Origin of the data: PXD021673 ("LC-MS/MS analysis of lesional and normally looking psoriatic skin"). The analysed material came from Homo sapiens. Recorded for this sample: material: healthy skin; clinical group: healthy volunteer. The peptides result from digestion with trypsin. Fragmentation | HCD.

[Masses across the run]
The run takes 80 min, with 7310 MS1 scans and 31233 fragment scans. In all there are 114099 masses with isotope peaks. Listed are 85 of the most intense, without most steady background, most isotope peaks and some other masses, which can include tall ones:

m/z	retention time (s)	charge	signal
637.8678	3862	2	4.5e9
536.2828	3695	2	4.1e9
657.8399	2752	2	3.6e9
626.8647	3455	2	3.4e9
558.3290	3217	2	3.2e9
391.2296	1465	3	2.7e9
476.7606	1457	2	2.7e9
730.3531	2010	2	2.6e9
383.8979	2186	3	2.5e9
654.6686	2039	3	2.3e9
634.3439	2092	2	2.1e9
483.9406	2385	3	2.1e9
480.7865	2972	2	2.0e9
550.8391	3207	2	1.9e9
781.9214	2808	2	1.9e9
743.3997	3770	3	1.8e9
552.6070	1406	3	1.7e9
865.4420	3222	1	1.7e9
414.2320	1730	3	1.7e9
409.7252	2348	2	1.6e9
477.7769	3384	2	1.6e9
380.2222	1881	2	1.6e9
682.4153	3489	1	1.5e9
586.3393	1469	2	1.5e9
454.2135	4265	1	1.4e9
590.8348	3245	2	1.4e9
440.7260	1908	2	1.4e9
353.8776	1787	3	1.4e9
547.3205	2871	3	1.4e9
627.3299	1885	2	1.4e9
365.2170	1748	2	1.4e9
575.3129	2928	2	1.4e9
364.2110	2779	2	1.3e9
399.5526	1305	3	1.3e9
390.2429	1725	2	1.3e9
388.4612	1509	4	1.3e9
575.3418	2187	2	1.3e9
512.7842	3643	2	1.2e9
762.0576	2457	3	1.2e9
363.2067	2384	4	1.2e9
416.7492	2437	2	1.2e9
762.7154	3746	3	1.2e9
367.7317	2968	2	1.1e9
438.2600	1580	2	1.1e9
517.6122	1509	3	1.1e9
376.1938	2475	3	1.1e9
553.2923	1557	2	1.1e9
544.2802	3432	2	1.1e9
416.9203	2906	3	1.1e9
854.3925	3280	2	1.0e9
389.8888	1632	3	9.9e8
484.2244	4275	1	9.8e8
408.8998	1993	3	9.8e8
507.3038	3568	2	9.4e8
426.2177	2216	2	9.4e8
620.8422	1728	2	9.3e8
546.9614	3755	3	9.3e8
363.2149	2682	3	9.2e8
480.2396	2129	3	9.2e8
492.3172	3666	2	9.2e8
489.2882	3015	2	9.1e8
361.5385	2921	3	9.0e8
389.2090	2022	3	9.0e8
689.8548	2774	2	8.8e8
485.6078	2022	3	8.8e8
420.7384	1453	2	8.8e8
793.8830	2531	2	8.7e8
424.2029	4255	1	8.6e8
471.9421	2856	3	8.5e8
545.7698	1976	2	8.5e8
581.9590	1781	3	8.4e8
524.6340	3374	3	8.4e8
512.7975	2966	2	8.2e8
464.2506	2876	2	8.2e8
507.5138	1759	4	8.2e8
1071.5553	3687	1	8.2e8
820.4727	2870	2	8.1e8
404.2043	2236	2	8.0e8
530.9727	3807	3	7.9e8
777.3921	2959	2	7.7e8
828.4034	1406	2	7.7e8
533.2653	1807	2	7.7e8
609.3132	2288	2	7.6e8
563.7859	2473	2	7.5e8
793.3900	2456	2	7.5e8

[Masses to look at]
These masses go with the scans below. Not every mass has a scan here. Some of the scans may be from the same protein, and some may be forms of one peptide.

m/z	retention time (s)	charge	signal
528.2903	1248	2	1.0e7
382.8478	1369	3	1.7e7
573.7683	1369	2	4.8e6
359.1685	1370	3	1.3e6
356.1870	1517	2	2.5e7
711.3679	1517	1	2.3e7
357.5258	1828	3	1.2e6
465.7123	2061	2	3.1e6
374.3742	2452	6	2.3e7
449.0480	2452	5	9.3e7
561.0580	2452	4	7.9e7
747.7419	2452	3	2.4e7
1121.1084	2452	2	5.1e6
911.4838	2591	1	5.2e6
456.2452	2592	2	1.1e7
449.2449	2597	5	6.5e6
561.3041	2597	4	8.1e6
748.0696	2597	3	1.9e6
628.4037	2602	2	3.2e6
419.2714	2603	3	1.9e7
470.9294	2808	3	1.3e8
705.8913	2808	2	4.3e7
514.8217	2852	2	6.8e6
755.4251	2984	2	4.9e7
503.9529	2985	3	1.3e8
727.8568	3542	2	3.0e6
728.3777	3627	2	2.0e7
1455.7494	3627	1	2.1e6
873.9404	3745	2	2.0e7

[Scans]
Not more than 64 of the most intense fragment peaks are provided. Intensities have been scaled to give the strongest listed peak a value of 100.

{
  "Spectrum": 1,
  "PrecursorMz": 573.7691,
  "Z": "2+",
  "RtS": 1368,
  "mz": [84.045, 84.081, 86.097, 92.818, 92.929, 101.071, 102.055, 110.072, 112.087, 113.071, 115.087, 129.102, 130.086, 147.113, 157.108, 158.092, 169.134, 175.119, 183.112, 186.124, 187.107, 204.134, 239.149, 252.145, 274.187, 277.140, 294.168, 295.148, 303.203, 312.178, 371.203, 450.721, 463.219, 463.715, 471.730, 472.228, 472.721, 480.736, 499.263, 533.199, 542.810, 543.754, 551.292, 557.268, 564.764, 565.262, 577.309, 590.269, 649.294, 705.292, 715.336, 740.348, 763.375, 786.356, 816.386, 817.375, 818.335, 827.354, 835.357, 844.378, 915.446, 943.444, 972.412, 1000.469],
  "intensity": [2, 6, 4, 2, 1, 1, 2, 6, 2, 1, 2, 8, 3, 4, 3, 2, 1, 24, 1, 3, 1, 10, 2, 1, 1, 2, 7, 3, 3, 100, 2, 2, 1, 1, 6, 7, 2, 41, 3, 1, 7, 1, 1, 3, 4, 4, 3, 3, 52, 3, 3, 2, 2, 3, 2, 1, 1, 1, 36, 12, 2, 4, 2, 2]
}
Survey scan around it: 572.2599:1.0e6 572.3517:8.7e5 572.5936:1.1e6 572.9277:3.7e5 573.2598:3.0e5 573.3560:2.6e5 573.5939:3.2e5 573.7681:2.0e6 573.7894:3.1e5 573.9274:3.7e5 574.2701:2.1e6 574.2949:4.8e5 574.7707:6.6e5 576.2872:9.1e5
Proposed sequence: ADVRDYDHR
Confidence: 0.99
Source protein: Protein-lysine 6-oxidase (LOX, P28300)
Marked peaks:
m/z 110.072: Imm-H
m/z 112.087: Imm-R-NH3
m/z 157.108: y1-H2O
m/z 158.092: y1-NH3
m/z 175.119: y1
m/z 294.168: y2-H2O
m/z 295.148: y2-NH3
m/z 312.178: y2
m/z 371.203: internal-DVR
m/z 471.730: y7-H2O^2
m/z 472.228: y7-H2O^2 M+1
m/z 480.736: y7^2
m/z 557.268: b5
m/z 564.764: precursor-H2O^2
m/z 565.262: precursor-H2O^2 M+1
m/z 590.269: y4
m/z 705.292: y5
m/z 818.335: b7-NH3
m/z 835.357: b7
m/z 943.444: y7-NH3
m/z 972.412: b8

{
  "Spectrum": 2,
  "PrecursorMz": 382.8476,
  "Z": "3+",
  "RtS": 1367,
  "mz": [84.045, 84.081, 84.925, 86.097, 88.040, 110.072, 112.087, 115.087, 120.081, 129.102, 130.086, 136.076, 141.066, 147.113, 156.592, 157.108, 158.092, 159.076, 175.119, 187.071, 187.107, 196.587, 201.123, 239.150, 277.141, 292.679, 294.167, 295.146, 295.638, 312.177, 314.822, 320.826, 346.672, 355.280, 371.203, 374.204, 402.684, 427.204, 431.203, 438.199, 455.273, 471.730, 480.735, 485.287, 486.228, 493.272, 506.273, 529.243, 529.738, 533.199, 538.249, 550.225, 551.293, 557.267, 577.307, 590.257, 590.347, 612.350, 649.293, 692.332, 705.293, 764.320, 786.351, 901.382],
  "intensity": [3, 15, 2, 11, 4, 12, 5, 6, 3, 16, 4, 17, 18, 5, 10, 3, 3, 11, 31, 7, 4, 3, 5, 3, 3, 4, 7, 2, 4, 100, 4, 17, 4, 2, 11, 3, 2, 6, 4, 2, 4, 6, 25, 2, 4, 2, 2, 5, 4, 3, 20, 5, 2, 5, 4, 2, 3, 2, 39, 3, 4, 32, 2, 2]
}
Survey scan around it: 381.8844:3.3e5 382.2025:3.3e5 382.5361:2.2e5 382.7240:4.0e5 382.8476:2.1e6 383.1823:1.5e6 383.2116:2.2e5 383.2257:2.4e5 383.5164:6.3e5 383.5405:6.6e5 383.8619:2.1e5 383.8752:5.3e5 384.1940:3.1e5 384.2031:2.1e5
The same neutral mass as scan 1, in a different charge state and at about the same time. The peaks in common include scan 1's b5, y1, y2, y5 and y7^2.
Proposed sequence: ADVRDYDHR
Confidence: 0.99
Source protein: Protein-lysine 6-oxidase (LOX, P28300)
Marked peaks:
m/z 88.040: Imm-D
m/z 110.072: Imm-H
m/z 112.087: Imm-R-NH3
m/z 136.076: Imm-Y
m/z 156.592: y2^2
m/z 157.108: y1-H2O
m/z 158.092: y1-NH3
m/z 159.076: a2
m/z 175.119: y1
m/z 187.071: b2
m/z 294.167: y2-H2O
m/z 295.638: y4^2
m/z 312.177: y2
m/z 320.826: y7^3
m/z 371.203: internal-DVR
m/z 427.204: y3
m/z 431.203: y6^2
m/z 471.730: y7-H2O^2
m/z 480.735: y7^2
m/z 486.228: internal-DVRD
m/z 529.243: y8-H2O^2
m/z 529.738: y8-NH3^2
m/z 538.249: y8^2
m/z 550.225: internal-RDYD
m/z 557.267: b5
m/z 705.293: y5

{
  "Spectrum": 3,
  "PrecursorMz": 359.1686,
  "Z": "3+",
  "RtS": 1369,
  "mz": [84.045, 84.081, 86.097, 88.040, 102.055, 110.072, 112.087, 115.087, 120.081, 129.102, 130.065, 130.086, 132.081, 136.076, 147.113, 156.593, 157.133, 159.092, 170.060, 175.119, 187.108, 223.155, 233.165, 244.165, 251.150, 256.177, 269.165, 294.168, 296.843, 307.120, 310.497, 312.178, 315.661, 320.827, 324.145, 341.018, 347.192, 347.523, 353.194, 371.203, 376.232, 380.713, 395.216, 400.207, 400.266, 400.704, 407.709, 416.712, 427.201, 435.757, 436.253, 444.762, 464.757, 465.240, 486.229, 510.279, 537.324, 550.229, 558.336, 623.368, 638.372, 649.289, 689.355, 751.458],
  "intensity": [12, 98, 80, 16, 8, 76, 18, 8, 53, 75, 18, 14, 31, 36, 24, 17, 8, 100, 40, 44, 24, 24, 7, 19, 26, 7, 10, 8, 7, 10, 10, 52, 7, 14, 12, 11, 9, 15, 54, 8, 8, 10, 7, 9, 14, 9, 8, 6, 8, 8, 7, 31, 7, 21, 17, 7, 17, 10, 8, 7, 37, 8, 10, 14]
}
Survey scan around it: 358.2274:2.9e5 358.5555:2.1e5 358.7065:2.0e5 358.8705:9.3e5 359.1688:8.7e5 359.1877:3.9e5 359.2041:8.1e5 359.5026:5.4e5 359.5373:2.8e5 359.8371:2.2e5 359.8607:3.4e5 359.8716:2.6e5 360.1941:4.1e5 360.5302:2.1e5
Compared with scan 2, this peptide measures about 71.04 Da lighter. The two peak together, so the shorter may have broken off the longer in the ion source. Recurring here: that scan's y1, y2, y2^2, y3 and y7^3. Moved by the same mass: scan 2's b5 to 486.229 (b4 here).
Proposed sequence: DVRDYDHR
Confidence: 0.95
Source protein: Protein-lysine 6-oxidase (LOX, P28300)
Marked peaks:
m/z 88.040: a1
m/z 110.072: Imm-H
m/z 112.087: Imm-R-NH3
m/z 136.076: Imm-Y
m/z 156.593: y2^2
m/z 175.119: y1
m/z 187.108: a2
m/z 294.168: y2-H2O
m/z 312.178: y2
m/z 320.827: y7^3
m/z 353.194: b3-H2O
m/z 371.203: b3
m/z 427.201: y3
m/z 486.229: b4
m/z 550.229: internal-RDYD
m/z 649.289: b5

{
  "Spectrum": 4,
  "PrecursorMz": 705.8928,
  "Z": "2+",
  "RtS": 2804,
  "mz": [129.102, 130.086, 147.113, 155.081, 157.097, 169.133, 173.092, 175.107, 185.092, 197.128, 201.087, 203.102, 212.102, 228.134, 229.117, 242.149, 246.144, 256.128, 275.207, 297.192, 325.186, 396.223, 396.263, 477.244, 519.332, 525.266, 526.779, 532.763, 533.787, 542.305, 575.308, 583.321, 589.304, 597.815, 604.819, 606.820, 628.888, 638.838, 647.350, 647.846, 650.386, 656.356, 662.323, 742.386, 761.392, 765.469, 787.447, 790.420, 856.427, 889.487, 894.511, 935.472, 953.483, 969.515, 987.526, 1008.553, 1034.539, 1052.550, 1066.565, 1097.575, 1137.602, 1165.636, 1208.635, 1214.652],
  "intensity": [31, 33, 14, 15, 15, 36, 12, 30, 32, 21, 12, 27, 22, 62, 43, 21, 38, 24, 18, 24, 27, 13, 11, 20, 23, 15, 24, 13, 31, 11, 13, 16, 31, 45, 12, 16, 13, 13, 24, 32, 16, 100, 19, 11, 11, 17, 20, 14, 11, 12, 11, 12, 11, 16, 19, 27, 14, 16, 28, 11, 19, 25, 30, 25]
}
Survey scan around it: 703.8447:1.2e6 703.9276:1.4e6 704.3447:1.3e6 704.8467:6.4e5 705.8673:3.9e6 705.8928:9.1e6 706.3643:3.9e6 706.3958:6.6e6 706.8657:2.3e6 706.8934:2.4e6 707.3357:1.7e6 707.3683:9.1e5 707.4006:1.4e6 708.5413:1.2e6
Proposed sequence: VPGGLAEHKYIQV
Confidence: 0.99
Source protein: Decorin (DCN, P07585)
Marked peaks:
m/z 169.133: a2
m/z 197.128: b2
m/z 212.102: internal-PGG
m/z 228.134: y2-H2O
m/z 229.117: y2-NH3
m/z 242.149: internal-GLA
m/z 246.144: y2
m/z 325.186: internal-PGGL
m/z 396.223: internal-PGGLA
m/z 525.266: internal-PGGLAE
m/z 526.779: b10^2
m/z 542.305: internal-HKYI
m/z 583.321: b11^2
m/z 638.838: b12-NH3^2
m/z 647.350: b12^2
m/z 647.846: y12-NH3^2
m/z 650.386: y5
m/z 656.356: y12^2
m/z 761.392: b8
m/z 787.447: y6
m/z 889.487: b9
m/z 969.515: y8-H2O
m/z 987.526: y8
m/z 1034.539: b10-H2O
m/z 1052.550: b10
m/z 1165.636: b11
m/z 1214.652: y11

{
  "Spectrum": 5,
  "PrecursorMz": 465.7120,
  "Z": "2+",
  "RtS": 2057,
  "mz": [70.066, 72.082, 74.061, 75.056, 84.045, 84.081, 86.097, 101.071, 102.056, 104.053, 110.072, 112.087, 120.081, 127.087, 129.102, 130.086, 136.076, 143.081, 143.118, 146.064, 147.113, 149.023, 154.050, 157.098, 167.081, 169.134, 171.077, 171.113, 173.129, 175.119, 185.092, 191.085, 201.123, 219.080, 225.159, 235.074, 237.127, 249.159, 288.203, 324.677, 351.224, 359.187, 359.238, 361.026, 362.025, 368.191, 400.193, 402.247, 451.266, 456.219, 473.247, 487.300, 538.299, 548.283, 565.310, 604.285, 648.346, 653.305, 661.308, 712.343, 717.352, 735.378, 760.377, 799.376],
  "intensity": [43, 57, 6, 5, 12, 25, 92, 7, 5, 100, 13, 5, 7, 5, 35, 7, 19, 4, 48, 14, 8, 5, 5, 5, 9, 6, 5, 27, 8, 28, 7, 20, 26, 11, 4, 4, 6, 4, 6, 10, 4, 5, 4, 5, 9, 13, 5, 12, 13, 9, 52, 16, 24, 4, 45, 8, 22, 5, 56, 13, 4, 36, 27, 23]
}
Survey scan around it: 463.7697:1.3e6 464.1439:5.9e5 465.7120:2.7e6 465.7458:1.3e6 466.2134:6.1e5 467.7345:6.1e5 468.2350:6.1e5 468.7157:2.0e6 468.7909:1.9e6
Proposed sequence: MSM(+15.99)YNLR
Confidence: 0.99
Source protein: Protein-lysine 6-oxidase (LOX, P28300)
Marked peaks:
m/z 86.097: Imm-L/I
m/z 104.053: Imm-M
m/z 112.087: Imm-R-NH3
m/z 136.076: Imm-Y
m/z 175.119: y1
m/z 191.085: a2
m/z 219.080: b2
m/z 288.203: y2
m/z 368.191: y6-CH4SO^2
m/z 400.193: y6^2
m/z 402.247: y3
m/z 548.283: y4-NH3
m/z 565.310: y4
m/z 648.346: y5-CH4SO
m/z 712.343: y5
m/z 735.378: y6-CH4SO
m/z 799.376: y6

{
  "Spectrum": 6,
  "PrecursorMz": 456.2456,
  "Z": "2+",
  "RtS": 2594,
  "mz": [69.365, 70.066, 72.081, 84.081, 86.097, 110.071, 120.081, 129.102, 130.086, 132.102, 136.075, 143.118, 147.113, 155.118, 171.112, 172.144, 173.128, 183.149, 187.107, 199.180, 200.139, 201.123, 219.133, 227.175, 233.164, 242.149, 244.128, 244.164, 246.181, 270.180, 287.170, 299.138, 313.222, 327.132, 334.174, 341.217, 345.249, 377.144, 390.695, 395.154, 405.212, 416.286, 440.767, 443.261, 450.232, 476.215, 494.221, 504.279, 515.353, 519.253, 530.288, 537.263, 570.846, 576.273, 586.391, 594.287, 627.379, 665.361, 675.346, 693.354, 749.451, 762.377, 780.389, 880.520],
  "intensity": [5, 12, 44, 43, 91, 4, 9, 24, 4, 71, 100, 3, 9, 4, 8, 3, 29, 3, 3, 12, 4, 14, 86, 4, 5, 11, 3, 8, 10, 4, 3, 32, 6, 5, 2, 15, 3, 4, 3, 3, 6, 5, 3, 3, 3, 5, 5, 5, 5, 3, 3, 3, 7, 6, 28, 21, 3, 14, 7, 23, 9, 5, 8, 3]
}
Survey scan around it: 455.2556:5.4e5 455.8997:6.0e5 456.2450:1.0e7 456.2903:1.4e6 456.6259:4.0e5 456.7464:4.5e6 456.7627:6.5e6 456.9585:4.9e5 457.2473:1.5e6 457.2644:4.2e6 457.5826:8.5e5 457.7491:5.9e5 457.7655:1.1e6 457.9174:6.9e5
Proposed sequence: KASYSGVSL
Confidence: 0.99
Source protein: Decorin (DCN, P07585)
Marked peaks:
m/z 72.081: Imm-V
m/z 84.081: Imm-K-NH3
m/z 86.097: Imm-L/I
m/z 132.102: y1
m/z 136.075: Imm-Y
m/z 172.144: a2
m/z 187.107: internal-VS
m/z 200.139: b2
m/z 201.123: y2-H2O
m/z 219.133: y2
m/z 244.128: internal-SGV
m/z 287.170: b3
m/z 390.695: b8^2
m/z 395.154: internal-SYSG
m/z 450.232: b4
m/z 519.253: b5-H2O
m/z 537.263: b5
m/z 576.273: b6-H2O
m/z 594.287: b6
m/z 665.361: a7
m/z 675.346: b7-H2O
m/z 693.354: b7
m/z 762.377: b8-H2O
m/z 780.389: b8

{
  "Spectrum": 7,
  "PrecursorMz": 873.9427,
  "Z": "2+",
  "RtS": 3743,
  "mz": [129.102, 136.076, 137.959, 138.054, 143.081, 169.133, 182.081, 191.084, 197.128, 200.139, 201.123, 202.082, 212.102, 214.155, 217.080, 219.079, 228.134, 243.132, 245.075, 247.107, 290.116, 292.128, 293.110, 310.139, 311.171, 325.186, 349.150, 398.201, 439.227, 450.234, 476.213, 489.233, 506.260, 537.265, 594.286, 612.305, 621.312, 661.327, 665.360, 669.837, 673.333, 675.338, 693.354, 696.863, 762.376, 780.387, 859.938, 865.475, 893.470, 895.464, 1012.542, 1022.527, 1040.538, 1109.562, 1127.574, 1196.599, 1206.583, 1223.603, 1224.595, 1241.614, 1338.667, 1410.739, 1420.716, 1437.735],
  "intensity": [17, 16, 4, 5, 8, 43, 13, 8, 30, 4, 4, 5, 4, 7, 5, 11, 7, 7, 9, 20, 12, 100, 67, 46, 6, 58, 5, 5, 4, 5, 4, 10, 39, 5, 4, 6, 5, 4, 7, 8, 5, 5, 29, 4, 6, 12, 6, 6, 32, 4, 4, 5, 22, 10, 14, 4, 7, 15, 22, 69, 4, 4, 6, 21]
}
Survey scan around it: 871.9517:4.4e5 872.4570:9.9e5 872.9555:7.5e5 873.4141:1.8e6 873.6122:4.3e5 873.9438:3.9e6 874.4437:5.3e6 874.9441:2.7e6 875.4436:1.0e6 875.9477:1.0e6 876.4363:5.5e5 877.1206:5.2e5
Compared with scan 6, this peptide measures about 835.39 Da heavier. Shared peaks include scan 6's b2, b4, b5, b6, b7 and b8.
Proposed sequence: KASYSGVSLFSNPVQY
Confidence: 0.99
Source protein: Decorin (DCN, P07585)
Marked peaks:
m/z 136.076: Imm-Y
m/z 169.133: internal-PV-CO
m/z 182.081: y1
m/z 197.128: internal-PV
m/z 200.139: b2
m/z 201.123: internal-SL
m/z 202.082: internal-SN
m/z 212.102: internal-NP
m/z 228.134: internal-VQ
m/z 292.128: y2-H2O
m/z 293.110: y2-NH3
m/z 310.139: y2
m/z 311.171: internal-NPV
m/z 325.186: internal-PVQ
m/z 349.150: internal-FSN
m/z 398.201: internal-SNPV
m/z 439.227: internal-NPVQ
m/z 450.234: b4
m/z 489.233: y4-NH3
m/z 506.260: y4
m/z 537.265: b5
m/z 594.286: b6
m/z 612.305: b12-H2O^2
m/z 621.312: b12^2
m/z 661.327: b13-NH3^2
m/z 665.360: a7
m/z 669.837: b13^2
m/z 693.354: b7
m/z 762.376: b8-H2O
m/z 780.387: b8
m/z 865.475: a9
m/z 893.470: b9
m/z 1012.542: a10
m/z 1022.527: b10-H2O
m/z 1040.538: b10
m/z 1109.562: b11-H2O
m/z 1127.574: b11
m/z 1223.603: b12-H2O
m/z 1224.595: b12-NH3
m/z 1241.614: b12
m/z 1338.667: b13
m/z 1420.716: b14-NH3
m/z 1437.735: b14

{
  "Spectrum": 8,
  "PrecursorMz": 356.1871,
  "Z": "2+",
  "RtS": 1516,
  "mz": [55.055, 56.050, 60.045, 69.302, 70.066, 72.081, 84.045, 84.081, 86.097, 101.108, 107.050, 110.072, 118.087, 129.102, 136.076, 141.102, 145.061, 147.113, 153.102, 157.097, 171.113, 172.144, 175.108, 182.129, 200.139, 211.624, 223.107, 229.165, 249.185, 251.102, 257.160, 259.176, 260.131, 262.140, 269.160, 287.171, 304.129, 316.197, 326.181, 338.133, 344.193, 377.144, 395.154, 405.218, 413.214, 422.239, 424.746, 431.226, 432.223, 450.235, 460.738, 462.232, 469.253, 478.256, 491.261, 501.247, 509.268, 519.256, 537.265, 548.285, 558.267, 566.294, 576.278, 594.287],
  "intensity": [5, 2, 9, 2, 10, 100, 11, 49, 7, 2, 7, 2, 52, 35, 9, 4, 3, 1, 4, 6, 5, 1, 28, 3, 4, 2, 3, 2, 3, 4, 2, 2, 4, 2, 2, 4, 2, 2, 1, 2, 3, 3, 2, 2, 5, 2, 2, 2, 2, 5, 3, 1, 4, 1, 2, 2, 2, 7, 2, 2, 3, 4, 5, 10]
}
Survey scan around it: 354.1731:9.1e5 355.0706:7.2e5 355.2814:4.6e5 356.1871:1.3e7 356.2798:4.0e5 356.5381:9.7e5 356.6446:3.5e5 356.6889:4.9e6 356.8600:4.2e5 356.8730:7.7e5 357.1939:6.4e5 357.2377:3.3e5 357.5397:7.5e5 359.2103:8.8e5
Against scan 6, this peptide measures about 200.12 Da lighter. Recurring here: scan 6's b2, b3, b4, b5 and b6.
Proposed sequence: KASYSGV
Confidence: 0.95
Source protein: Decorin (DCN, P07585)
Marked peaks:
m/z 60.045: Imm-S
m/z 72.081: Imm-V
m/z 84.081: Imm-K-NH3
m/z 101.108: a1
m/z 118.087: y1
m/z 136.076: Imm-Y
m/z 145.061: internal-SG
m/z 157.097: y2-H2O
m/z 172.144: a2
m/z 175.108: y2
m/z 182.129: b2-H2O
m/z 200.139: b2
m/z 223.107: internal-SY-CO
m/z 251.102: internal-SY
m/z 259.176: a3
m/z 260.131: b5-H2O^2
m/z 262.140: y3
m/z 269.160: b3-H2O
m/z 287.171: b3
m/z 338.133: internal-SYS
m/z 395.154: internal-SYSG
m/z 422.239: a4
m/z 432.223: b4-H2O
m/z 450.235: b4
m/z 509.268: a5
m/z 519.256: b5-H2O
m/z 537.265: b5
m/z 566.294: a6
m/z 576.278: b6-H2O
m/z 594.287: b6

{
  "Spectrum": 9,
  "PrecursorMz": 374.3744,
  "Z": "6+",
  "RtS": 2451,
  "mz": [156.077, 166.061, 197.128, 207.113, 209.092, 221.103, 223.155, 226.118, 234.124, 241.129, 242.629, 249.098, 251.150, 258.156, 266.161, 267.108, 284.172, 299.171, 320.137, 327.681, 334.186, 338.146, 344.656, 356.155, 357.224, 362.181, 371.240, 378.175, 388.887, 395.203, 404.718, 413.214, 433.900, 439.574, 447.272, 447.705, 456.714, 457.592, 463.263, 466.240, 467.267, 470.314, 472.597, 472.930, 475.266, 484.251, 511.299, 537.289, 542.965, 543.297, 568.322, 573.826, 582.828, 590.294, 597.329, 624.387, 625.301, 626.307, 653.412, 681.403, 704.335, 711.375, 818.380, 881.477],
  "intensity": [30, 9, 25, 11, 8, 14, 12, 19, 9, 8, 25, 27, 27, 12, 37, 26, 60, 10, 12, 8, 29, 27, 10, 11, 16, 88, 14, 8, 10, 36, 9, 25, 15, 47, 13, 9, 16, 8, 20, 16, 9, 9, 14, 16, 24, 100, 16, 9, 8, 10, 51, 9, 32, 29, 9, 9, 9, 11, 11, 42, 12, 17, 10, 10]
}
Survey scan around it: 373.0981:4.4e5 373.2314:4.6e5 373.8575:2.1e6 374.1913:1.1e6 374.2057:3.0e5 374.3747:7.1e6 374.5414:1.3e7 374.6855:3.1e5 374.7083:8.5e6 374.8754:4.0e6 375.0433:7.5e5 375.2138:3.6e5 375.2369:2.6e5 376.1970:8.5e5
Proposed sequence: ELHLDNNKLTRVPGGLAEHK
Confidence: 0.90
Source protein: Decorin (DCN, P07585)
Marked peaks:
m/z 197.128: internal-VP
m/z 207.113: y3^2
m/z 223.155: internal-LH-CO
m/z 242.629: y4^2
m/z 249.098: internal-EH-H2O
m/z 251.150: internal-LH
m/z 258.156: internal-TR
m/z 266.161: y2-H2O
m/z 267.108: internal-EH
m/z 284.172: y2
m/z 299.171: y5^2
m/z 320.137: internal-AEH-H2O
m/z 327.681: y6^2
m/z 338.146: internal-AEH
m/z 357.224: internal-TRV
m/z 362.181: b3-H2O
m/z 371.240: internal-LTR
m/z 388.887: y11^3
m/z 395.203: y3-H2O
m/z 404.718: y8^2
m/z 413.214: y3
m/z 466.240: y4-H2O
m/z 475.266: b4-H2O
m/z 484.251: y4
m/z 573.826: y11-H2O^2
m/z 582.828: y11^2
m/z 590.294: b5-H2O
m/z 597.329: y5
m/z 704.335: b6-H2O
m/z 711.375: y7
m/z 818.380: b7-H2O

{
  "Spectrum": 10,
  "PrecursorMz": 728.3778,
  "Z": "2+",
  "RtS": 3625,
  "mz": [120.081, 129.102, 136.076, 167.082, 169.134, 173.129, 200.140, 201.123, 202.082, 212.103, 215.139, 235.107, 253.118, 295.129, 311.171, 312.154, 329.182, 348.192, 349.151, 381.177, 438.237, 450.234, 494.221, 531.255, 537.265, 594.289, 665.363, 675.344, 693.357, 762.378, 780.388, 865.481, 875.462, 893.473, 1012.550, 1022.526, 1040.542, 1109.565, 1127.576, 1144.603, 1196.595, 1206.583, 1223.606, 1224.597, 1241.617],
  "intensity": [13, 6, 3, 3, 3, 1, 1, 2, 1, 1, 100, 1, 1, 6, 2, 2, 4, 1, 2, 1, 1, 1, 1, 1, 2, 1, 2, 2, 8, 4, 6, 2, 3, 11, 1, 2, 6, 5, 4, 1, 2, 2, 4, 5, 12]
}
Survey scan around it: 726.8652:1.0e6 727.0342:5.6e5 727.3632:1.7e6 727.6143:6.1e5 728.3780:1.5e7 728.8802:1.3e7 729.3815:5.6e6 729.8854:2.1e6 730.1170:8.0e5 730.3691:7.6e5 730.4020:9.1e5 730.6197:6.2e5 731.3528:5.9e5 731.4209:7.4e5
Compared with scan 7, this peptide measures about 291.13 Da lighter. Recurring here: that scan's b5, b6, b7, b8, b9, b10, b11 and b12.
Proposed sequence: KASYSGVSLFSNPV
Confidence: 0.99
Source protein: Decorin (DCN, P07585)
Marked peaks:
m/z 120.081: Imm-F
m/z 136.076: Imm-Y
m/z 173.129: internal-SL-CO
m/z 200.140: b2
m/z 201.123: internal-SL
m/z 202.082: internal-SN
m/z 212.103: internal-NP
m/z 215.139: y2
m/z 235.107: internal-FS
m/z 311.171: y3-H2O
m/z 312.154: y3-NH3
m/z 329.182: y3
m/z 348.192: internal-SLF
m/z 349.151: internal-FSN
m/z 438.237: b9-H2O^2
m/z 450.234: b4
m/z 537.265: b5
m/z 594.289: b6
m/z 665.363: a7
m/z 675.344: b7-H2O
m/z 693.357: b7
m/z 762.378: b8-H2O
m/z 780.388: b8
m/z 865.481: a9
m/z 875.462: b9-H2O
m/z 893.473: b9
m/z 1012.550: a10
m/z 1022.526: b10-H2O
m/z 1040.542: b10
m/z 1109.565: b11-H2O
m/z 1127.576: b11
m/z 1223.606: b12-H2O
m/z 1224.597: b12-NH3
m/z 1241.617: b12

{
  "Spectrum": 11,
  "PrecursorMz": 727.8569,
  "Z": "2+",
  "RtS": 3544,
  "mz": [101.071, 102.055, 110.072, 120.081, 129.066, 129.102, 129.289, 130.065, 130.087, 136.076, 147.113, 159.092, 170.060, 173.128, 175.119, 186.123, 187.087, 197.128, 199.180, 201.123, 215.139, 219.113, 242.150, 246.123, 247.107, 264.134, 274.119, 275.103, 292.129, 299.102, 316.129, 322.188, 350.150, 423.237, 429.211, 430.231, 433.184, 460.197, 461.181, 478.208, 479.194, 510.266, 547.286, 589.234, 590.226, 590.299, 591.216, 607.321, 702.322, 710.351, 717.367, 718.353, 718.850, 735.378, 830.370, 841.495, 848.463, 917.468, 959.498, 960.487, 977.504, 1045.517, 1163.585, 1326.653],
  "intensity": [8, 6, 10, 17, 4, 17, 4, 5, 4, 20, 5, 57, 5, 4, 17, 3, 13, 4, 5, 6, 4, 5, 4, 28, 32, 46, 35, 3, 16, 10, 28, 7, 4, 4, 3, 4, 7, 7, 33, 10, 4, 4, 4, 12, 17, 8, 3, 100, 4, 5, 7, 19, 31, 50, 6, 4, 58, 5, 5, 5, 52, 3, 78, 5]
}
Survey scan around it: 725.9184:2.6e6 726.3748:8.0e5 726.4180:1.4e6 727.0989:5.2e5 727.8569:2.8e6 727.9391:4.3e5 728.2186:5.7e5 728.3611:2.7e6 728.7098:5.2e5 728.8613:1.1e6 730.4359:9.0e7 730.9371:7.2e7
Proposed sequence: QYWEIQPSTFR
Confidence: 0.99
Source protein: Decorin (DCN, P07585)
Marked peaks:
m/z 101.071: a1
m/z 102.055: Imm-E
m/z 120.081: Imm-F
m/z 136.076: Imm-Y
m/z 159.092: Imm-W
m/z 175.119: y1
m/z 242.150: internal-IQ
m/z 264.134: a2
m/z 274.119: b2-H2O
m/z 275.103: b2-NH3
m/z 292.129: b2
m/z 316.129: internal-WE
m/z 322.188: y2
m/z 350.150: internal-YW
m/z 423.237: y3
m/z 429.211: internal-WEI
m/z 460.197: b3-H2O
m/z 461.181: b3-NH3
m/z 478.208: b3
m/z 479.194: internal-YWE
m/z 510.266: y4
m/z 590.226: b4-NH3
m/z 590.299: y5-NH3
m/z 607.321: y5
m/z 702.322: b5-H2O
m/z 717.367: y6-H2O
m/z 718.353: y6-NH3
m/z 718.850: precursor-H2O^2
m/z 735.378: y6
m/z 848.463: y7
m/z 959.498: y8-H2O
m/z 960.487: y8-NH3
m/z 977.504: y8
m/z 1163.585: y9
m/z 1326.653: y10

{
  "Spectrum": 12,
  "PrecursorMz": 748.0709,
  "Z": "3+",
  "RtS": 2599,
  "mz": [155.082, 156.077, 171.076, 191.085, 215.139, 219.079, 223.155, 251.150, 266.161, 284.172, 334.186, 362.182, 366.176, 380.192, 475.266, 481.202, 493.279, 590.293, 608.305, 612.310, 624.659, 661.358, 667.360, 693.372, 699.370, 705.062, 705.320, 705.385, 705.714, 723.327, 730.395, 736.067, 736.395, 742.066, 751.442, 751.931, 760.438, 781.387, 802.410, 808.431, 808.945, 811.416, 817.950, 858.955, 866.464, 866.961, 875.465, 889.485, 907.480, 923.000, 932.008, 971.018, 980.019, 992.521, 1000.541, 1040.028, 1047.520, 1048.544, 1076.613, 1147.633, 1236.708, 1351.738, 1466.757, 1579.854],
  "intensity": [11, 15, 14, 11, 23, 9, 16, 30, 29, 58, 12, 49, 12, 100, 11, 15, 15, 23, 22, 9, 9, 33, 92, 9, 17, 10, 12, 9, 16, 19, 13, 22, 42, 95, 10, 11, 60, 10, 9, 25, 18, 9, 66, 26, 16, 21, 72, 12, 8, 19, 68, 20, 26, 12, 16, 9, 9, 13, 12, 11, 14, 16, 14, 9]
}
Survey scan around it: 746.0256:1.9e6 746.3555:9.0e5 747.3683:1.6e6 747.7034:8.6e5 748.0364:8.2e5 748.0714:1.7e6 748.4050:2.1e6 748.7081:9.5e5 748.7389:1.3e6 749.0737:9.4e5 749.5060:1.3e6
Proposed sequence: ELHLDN(+0.98)NKLTRVPGGLAEHK
Confidence: 0.90
Source protein: Decorin (DCN, P07585)
Marked peaks:
m/z 155.082: internal-PG
m/z 215.139: a2
m/z 223.155: internal-LH-CO
m/z 251.150: internal-LH
m/z 266.161: y2-H2O
m/z 284.172: y2
m/z 362.182: b3-H2O
m/z 366.176: internal-HLD
m/z 380.192: b3
m/z 475.266: b4-H2O
m/z 481.202: internal-HLDN(+0.98)
m/z 493.279: b4
m/z 608.305: b5
m/z 667.360: y18^3
m/z 693.372: y7-H2O
m/z 705.320: b6-H2O
m/z 723.327: b6
m/z 742.066: precursor-H2O^3
m/z 751.931: y14-NH3^2
m/z 760.438: y14^2
m/z 808.431: y8
m/z 808.945: y15-H2O^2
m/z 817.950: y15^2
m/z 866.464: y16-H2O^2
m/z 866.961: y16-NH3^2
m/z 875.465: y16^2
m/z 889.485: y9-H2O
m/z 923.000: y17-H2O^2
m/z 932.008: y17^2
m/z 971.018: b18-H2O^2
m/z 980.019: b18^2
m/z 1000.541: y18^2
m/z 1040.028: b19-NH3^2
m/z 1048.544: b19^2
m/z 1147.633: y11-NH3

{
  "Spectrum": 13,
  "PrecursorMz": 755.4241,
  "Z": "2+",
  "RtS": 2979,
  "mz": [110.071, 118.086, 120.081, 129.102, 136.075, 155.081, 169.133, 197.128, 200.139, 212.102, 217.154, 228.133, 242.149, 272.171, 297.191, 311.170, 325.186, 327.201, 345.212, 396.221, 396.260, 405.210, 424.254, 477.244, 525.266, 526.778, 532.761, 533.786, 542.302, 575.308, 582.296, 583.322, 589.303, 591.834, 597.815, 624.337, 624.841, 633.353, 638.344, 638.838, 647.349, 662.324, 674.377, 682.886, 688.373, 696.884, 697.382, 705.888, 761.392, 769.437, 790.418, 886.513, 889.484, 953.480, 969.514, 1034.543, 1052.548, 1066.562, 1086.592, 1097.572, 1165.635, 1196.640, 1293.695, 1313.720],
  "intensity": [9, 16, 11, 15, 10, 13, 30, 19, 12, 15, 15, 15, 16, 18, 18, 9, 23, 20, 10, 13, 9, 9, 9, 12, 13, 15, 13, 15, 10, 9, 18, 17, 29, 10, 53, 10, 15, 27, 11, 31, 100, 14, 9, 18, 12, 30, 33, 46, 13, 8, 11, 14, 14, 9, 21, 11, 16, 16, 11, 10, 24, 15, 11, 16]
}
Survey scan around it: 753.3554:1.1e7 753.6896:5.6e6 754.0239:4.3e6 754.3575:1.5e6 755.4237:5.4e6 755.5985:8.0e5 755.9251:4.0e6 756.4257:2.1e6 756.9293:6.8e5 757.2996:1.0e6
Relative to scan 4, the neutral mass is about 99.06 Da heavier. Shared peaks include that scan's b2, b8, b9, b10, b10^2, b11, b11^2 and b12^2. Moved by the same mass, divided by the ion's charge: scan 4's y2 to 345.212 (y3 here), y6 to 886.513 (y7 here), y8 to 1086.592 (y9 here), y11 to 1313.720 (y12 here), y12^2 to 705.888 (y13^2 here).
Proposed sequence: VPGGLAEHKYIQVV
Confidence: 0.99
Source protein: Decorin (DCN, P07585)
Marked peaks:
m/z 110.071: Imm-H
m/z 118.086: y1
m/z 136.075: Imm-Y
m/z 155.081: internal-PG
m/z 169.133: a2
m/z 197.128: b2
m/z 200.139: internal-QV-CO
m/z 212.102: internal-PGG
m/z 217.154: y2
m/z 228.133: internal-QV
m/z 242.149: internal-IQ
m/z 311.170: b4
m/z 325.186: internal-PGGL
m/z 327.201: y3-H2O
m/z 345.212: y3
m/z 396.221: internal-PGGLA
m/z 396.260: a5
m/z 405.210: internal-YIQ
m/z 424.254: b5
m/z 525.266: internal-PGGLAE
m/z 526.778: b10^2
m/z 583.322: b11^2
m/z 591.834: y10-NH3^2
m/z 624.337: b7
m/z 638.344: b12-H2O^2
m/z 638.838: b12-NH3^2
m/z 647.349: b12^2
m/z 688.373: b13-NH3^2
m/z 696.884: b13^2
m/z 697.382: y13-NH3^2
m/z 705.888: y13^2
m/z 761.392: b8
m/z 886.513: y7
m/z 889.484: b9
m/z 1034.543: b10-H2O
m/z 1052.548: b10
m/z 1086.592: y9
m/z 1165.635: b11
m/z 1293.695: b12
m/z 1313.720: y12

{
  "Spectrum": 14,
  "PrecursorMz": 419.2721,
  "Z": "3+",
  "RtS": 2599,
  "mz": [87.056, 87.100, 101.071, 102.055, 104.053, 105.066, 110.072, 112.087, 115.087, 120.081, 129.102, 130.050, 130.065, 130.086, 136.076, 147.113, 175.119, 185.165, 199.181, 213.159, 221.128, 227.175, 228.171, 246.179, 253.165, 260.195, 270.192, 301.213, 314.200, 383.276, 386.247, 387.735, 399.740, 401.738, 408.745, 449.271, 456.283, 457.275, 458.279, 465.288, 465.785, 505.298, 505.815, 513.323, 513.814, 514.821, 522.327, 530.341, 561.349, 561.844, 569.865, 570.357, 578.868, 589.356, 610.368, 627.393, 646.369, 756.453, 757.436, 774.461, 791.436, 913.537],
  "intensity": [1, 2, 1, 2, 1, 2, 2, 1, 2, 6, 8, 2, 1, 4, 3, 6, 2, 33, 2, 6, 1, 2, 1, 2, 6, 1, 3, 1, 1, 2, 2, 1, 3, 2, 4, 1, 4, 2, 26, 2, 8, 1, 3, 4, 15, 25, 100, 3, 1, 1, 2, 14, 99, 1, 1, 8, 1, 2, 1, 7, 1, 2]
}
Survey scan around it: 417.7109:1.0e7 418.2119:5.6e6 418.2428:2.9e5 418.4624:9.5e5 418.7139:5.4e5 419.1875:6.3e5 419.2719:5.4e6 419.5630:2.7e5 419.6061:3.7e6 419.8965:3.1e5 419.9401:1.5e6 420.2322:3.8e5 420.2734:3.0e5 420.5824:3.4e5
Proposed sequence: VLLRFPQRVK
Confidence: 0.99
Source protein: Protein-lysine 6-oxidase (LOX, P28300) (or a close relative)
Marked peaks:
m/z 101.071: Imm-Q
m/z 112.087: Imm-R-NH3
m/z 120.081: Imm-F
m/z 129.102: y1-H2O
m/z 130.086: y1-NH3
m/z 147.113: y1
m/z 185.165: a2
m/z 199.181: internal-LL-CO
m/z 213.159: b2
m/z 227.175: internal-LL
m/z 228.171: y2-H2O
m/z 246.179: y2
m/z 270.192: internal-LR
m/z 314.200: y5^2
m/z 383.276: internal-LLR
m/z 386.247: y9^3
m/z 387.735: y6^2
m/z 457.275: y7-NH3^2
m/z 465.785: y7^2
m/z 505.815: b8^2
m/z 513.814: y8-NH3^2
m/z 522.327: y8^2
m/z 530.341: y4
m/z 570.357: y9-NH3^2
m/z 578.868: y9^2
m/z 610.368: y5-NH3
m/z 627.393: y5
m/z 757.436: y6-NH3
m/z 774.461: y6
m/z 913.537: y7-NH3

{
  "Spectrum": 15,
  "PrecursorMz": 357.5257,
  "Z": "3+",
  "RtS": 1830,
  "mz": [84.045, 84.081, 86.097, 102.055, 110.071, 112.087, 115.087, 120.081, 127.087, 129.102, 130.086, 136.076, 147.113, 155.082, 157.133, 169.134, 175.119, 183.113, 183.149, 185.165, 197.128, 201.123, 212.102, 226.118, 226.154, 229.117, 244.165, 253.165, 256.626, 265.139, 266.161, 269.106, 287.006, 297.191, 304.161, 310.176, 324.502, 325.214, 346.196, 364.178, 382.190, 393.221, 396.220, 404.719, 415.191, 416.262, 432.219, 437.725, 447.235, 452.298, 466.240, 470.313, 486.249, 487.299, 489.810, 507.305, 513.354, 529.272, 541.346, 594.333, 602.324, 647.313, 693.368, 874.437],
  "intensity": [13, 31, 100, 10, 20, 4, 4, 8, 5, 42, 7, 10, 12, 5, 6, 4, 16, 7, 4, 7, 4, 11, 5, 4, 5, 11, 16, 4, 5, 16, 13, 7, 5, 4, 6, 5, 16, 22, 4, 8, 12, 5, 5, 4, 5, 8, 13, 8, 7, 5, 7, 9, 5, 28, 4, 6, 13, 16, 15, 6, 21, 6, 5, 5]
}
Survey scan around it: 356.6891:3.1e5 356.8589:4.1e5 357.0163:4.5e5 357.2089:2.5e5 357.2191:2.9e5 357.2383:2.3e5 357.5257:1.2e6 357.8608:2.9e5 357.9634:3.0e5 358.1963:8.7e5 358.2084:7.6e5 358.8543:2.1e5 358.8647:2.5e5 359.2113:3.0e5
Compared with scan 4, this peptide measures about 340.22 Da lighter. Shared peaks include scan 4's b2. Moved by the same mass, divided by the ion's charge: that scan's y5 to 310.176 (y2 here), y6 to 447.235 (y3 here), y8 to 647.313 (y5 here), y11 to 874.437 (y8 here), y12^2 to 486.249 (y9^2 here).
Proposed sequence: VPGGLAEHKY
Confidence: 0.65
Source protein: Decorin (DCN, P07585), if the peptide is right
Marked peaks:
m/z 84.045: Imm-E-H2O
m/z 84.081: Imm-K-NH3
m/z 86.097: Imm-L/I
m/z 102.055: Imm-E
m/z 110.071: Imm-H
m/z 136.076: Imm-Y
m/z 169.134: a2
m/z 197.128: b2
m/z 212.102: internal-PGG
m/z 226.154: a3
m/z 310.176: y2
m/z 324.502: y9^3
m/z 437.725: y8^2
m/z 447.235: y3
m/z 466.240: internal-AEHK
m/z 486.249: y9^2
m/z 647.313: y5
m/z 874.437: y8

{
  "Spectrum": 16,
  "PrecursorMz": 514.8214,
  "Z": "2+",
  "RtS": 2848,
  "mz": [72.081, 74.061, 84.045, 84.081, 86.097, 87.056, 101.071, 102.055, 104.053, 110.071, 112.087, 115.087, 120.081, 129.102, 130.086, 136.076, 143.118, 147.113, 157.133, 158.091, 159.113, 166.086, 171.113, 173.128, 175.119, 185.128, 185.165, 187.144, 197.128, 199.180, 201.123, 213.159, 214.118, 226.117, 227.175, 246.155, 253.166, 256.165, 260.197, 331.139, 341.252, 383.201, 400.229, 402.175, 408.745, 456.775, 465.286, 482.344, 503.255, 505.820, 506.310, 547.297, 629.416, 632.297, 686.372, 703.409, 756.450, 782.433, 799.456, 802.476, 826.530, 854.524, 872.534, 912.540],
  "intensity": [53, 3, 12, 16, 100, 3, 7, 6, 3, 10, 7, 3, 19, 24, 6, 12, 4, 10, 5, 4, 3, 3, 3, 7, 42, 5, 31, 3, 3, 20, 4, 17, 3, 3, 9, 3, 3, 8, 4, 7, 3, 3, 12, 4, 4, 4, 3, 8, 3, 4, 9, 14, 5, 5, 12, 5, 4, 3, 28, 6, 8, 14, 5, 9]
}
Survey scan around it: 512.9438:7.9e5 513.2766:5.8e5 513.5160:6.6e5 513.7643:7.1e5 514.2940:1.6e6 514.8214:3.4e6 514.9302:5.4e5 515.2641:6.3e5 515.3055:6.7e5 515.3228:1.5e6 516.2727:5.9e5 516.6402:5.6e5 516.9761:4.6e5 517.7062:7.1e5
Compared with scan 14, the neutral mass is about 227.17 Da lighter. The peaks in common include scan 14's b2. Moved by the same mass, divided by the ion's charge: that scan's y5 to 400.229 (y3 here), y6 to 547.297 (y4 here), y8^2 to 408.745 (y6^2 here), y9^2 to 465.286 (y7^2 here).
Proposed sequence: VLLRFPQR
Confidence: 0.99
Source protein: Protein-lysine 6-oxidase (LOX, P28300) (or a close relative)
Marked peaks:
m/z 72.081: Imm-V
m/z 84.045: Imm-Q-NH3
m/z 86.097: Imm-L/I
m/z 101.071: Imm-Q
m/z 112.087: Imm-R-NH3
m/z 120.081: Imm-F
m/z 158.091: y1-NH3
m/z 175.119: y1
m/z 185.165: a2
m/z 199.180: internal-LL-CO
m/z 213.159: b2
m/z 226.117: internal-PQ
m/z 227.175: internal-LL
m/z 383.201: y3-NH3
m/z 400.229: y3
m/z 408.745: y6^2
m/z 456.775: y7-NH3^2
m/z 465.286: y7^2
m/z 482.344: b4
m/z 505.820: precursor-H2O^2
m/z 506.310: precursor-NH3^2
m/z 547.297: y4
m/z 629.416: b5
m/z 686.372: y5-NH3
m/z 799.456: y6-NH3
m/z 826.530: a7
m/z 854.524: b7
m/z 912.540: y7-NH3

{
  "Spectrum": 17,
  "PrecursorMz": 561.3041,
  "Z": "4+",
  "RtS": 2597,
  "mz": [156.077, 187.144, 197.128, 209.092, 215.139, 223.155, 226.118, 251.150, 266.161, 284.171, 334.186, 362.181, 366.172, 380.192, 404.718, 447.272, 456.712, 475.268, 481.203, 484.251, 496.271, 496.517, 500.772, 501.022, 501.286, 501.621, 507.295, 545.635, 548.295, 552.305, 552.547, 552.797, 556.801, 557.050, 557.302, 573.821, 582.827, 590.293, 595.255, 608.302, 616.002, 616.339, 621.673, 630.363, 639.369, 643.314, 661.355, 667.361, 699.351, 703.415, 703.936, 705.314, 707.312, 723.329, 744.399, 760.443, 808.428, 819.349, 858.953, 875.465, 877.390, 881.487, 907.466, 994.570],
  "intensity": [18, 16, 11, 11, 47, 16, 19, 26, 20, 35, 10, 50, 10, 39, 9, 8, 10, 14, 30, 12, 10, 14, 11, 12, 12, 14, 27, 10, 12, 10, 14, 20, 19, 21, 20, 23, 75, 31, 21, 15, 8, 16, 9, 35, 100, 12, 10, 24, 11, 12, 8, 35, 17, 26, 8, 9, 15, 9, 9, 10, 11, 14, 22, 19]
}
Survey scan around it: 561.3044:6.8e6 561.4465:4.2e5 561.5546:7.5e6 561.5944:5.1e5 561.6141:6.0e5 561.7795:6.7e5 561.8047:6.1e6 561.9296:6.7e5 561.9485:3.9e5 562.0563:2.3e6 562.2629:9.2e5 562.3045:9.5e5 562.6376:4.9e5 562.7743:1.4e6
The same neutral mass as scan 12, in a different charge state and at about the same time. Shared peaks include scan 12's b3, b5, b6, y2, y8, y14^2, y16^2 and y18^3.
Proposed sequence: ELHLDN(+0.98)NKLTRVPGGLAEHK
Confidence: 0.98
Source protein: Decorin (DCN, P07585)
Marked peaks:
m/z 197.128: internal-VP
m/z 215.139: a2
m/z 223.155: internal-LH-CO
m/z 251.150: internal-LH
m/z 266.161: y2-H2O
m/z 284.171: y2
m/z 362.181: b3-H2O
m/z 380.192: b3
m/z 404.718: y8^2
m/z 475.268: b4-H2O
m/z 481.203: internal-HLDN(+0.98)
m/z 484.251: y4
m/z 500.772: y18^4
m/z 501.022: y18^4 M+1
m/z 507.295: y14^3
m/z 545.635: y15^3
m/z 556.801: precursor-H2O^4
m/z 557.050: precursor-NH3^4
m/z 557.302: precursor-NH3^4 M+1
m/z 573.821: y11-H2O^2
m/z 582.827: y11^2
m/z 608.302: b5
m/z 621.673: y17^3
m/z 630.363: y12-H2O^2
m/z 639.369: y12^2
m/z 667.361: y18^3
m/z 703.415: y13^2
m/z 705.314: b6-H2O
m/z 723.329: b6
m/z 760.443: y14^2
m/z 808.428: y8
m/z 875.465: y16^2

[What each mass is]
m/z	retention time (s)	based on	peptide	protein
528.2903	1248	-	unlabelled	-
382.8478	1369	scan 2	ADVRDYDHR	LOX
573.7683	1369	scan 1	ADVRDYDHR	LOX
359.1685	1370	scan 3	DVRDYDHR	LOX
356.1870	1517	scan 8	KASYSGV	DCN
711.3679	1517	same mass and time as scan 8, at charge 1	KASYSGV	DCN
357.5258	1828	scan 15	VPGGLAEHKY (uncertain)	DCN, if the peptide is right
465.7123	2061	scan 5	MSM(+15.99)YNLR	LOX
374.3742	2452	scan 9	ELHLDNNKLTRVPGGLAEHK	DCN
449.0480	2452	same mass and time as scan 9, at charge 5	ELHLDNNKLTRVPGGLAEHK	DCN
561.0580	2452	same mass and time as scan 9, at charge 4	ELHLDNNKLTRVPGGLAEHK	DCN
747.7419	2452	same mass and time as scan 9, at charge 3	ELHLDNNKLTRVPGGLAEHK	DCN
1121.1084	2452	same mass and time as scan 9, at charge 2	ELHLDNNKLTRVPGGLAEHK	DCN
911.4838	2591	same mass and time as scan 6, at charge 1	KASYSGVSL	DCN
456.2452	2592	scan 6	KASYSGVSL	DCN
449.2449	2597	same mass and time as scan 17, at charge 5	ELHLDN(+0.98)NKLTRVPGGLAEHK	DCN
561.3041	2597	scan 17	ELHLDN(+0.98)NKLTRVPGGLAEHK	DCN
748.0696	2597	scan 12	ELHLDN(+0.98)NKLTRVPGGLAEHK	DCN
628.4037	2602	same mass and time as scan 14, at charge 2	VLLRFPQRVK	LOX (or a close relative)
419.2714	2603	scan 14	VLLRFPQRVK	LOX (or a close relative)
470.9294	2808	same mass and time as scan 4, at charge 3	VPGGLAEHKYIQV	DCN
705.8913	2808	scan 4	VPGGLAEHKYIQV	DCN
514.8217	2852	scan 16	VLLRFPQR	LOX (or a close relative)
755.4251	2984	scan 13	VPGGLAEHKYIQVV	DCN
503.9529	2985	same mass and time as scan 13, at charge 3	VPGGLAEHKYIQVV	DCN
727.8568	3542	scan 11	QYWEIQPSTFR	DCN
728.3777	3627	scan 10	KASYSGVSLFSNPV	DCN
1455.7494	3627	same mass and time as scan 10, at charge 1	KASYSGVSLFSNPV	DCN
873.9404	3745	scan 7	KASYSGVSLFSNPVQY	DCN

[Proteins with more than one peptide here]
- Scans 1, 2, 3, 5, 14 and 16: 5 peptides of Protein-lysine 6-oxidase (LOX, P28300). These scans cover residues 231-237 and 252-270 of its 417 residues. 2 of the peptides could also come from a close relative.
- Scans 4, 6, 7, 8, 9, 10, 11, 12, 13 and 17: 8 peptides of Decorin (DCN, P07585). These scans cover residues 273-297 and 321-345 of its 359 residues. Scan 15 may belong here too.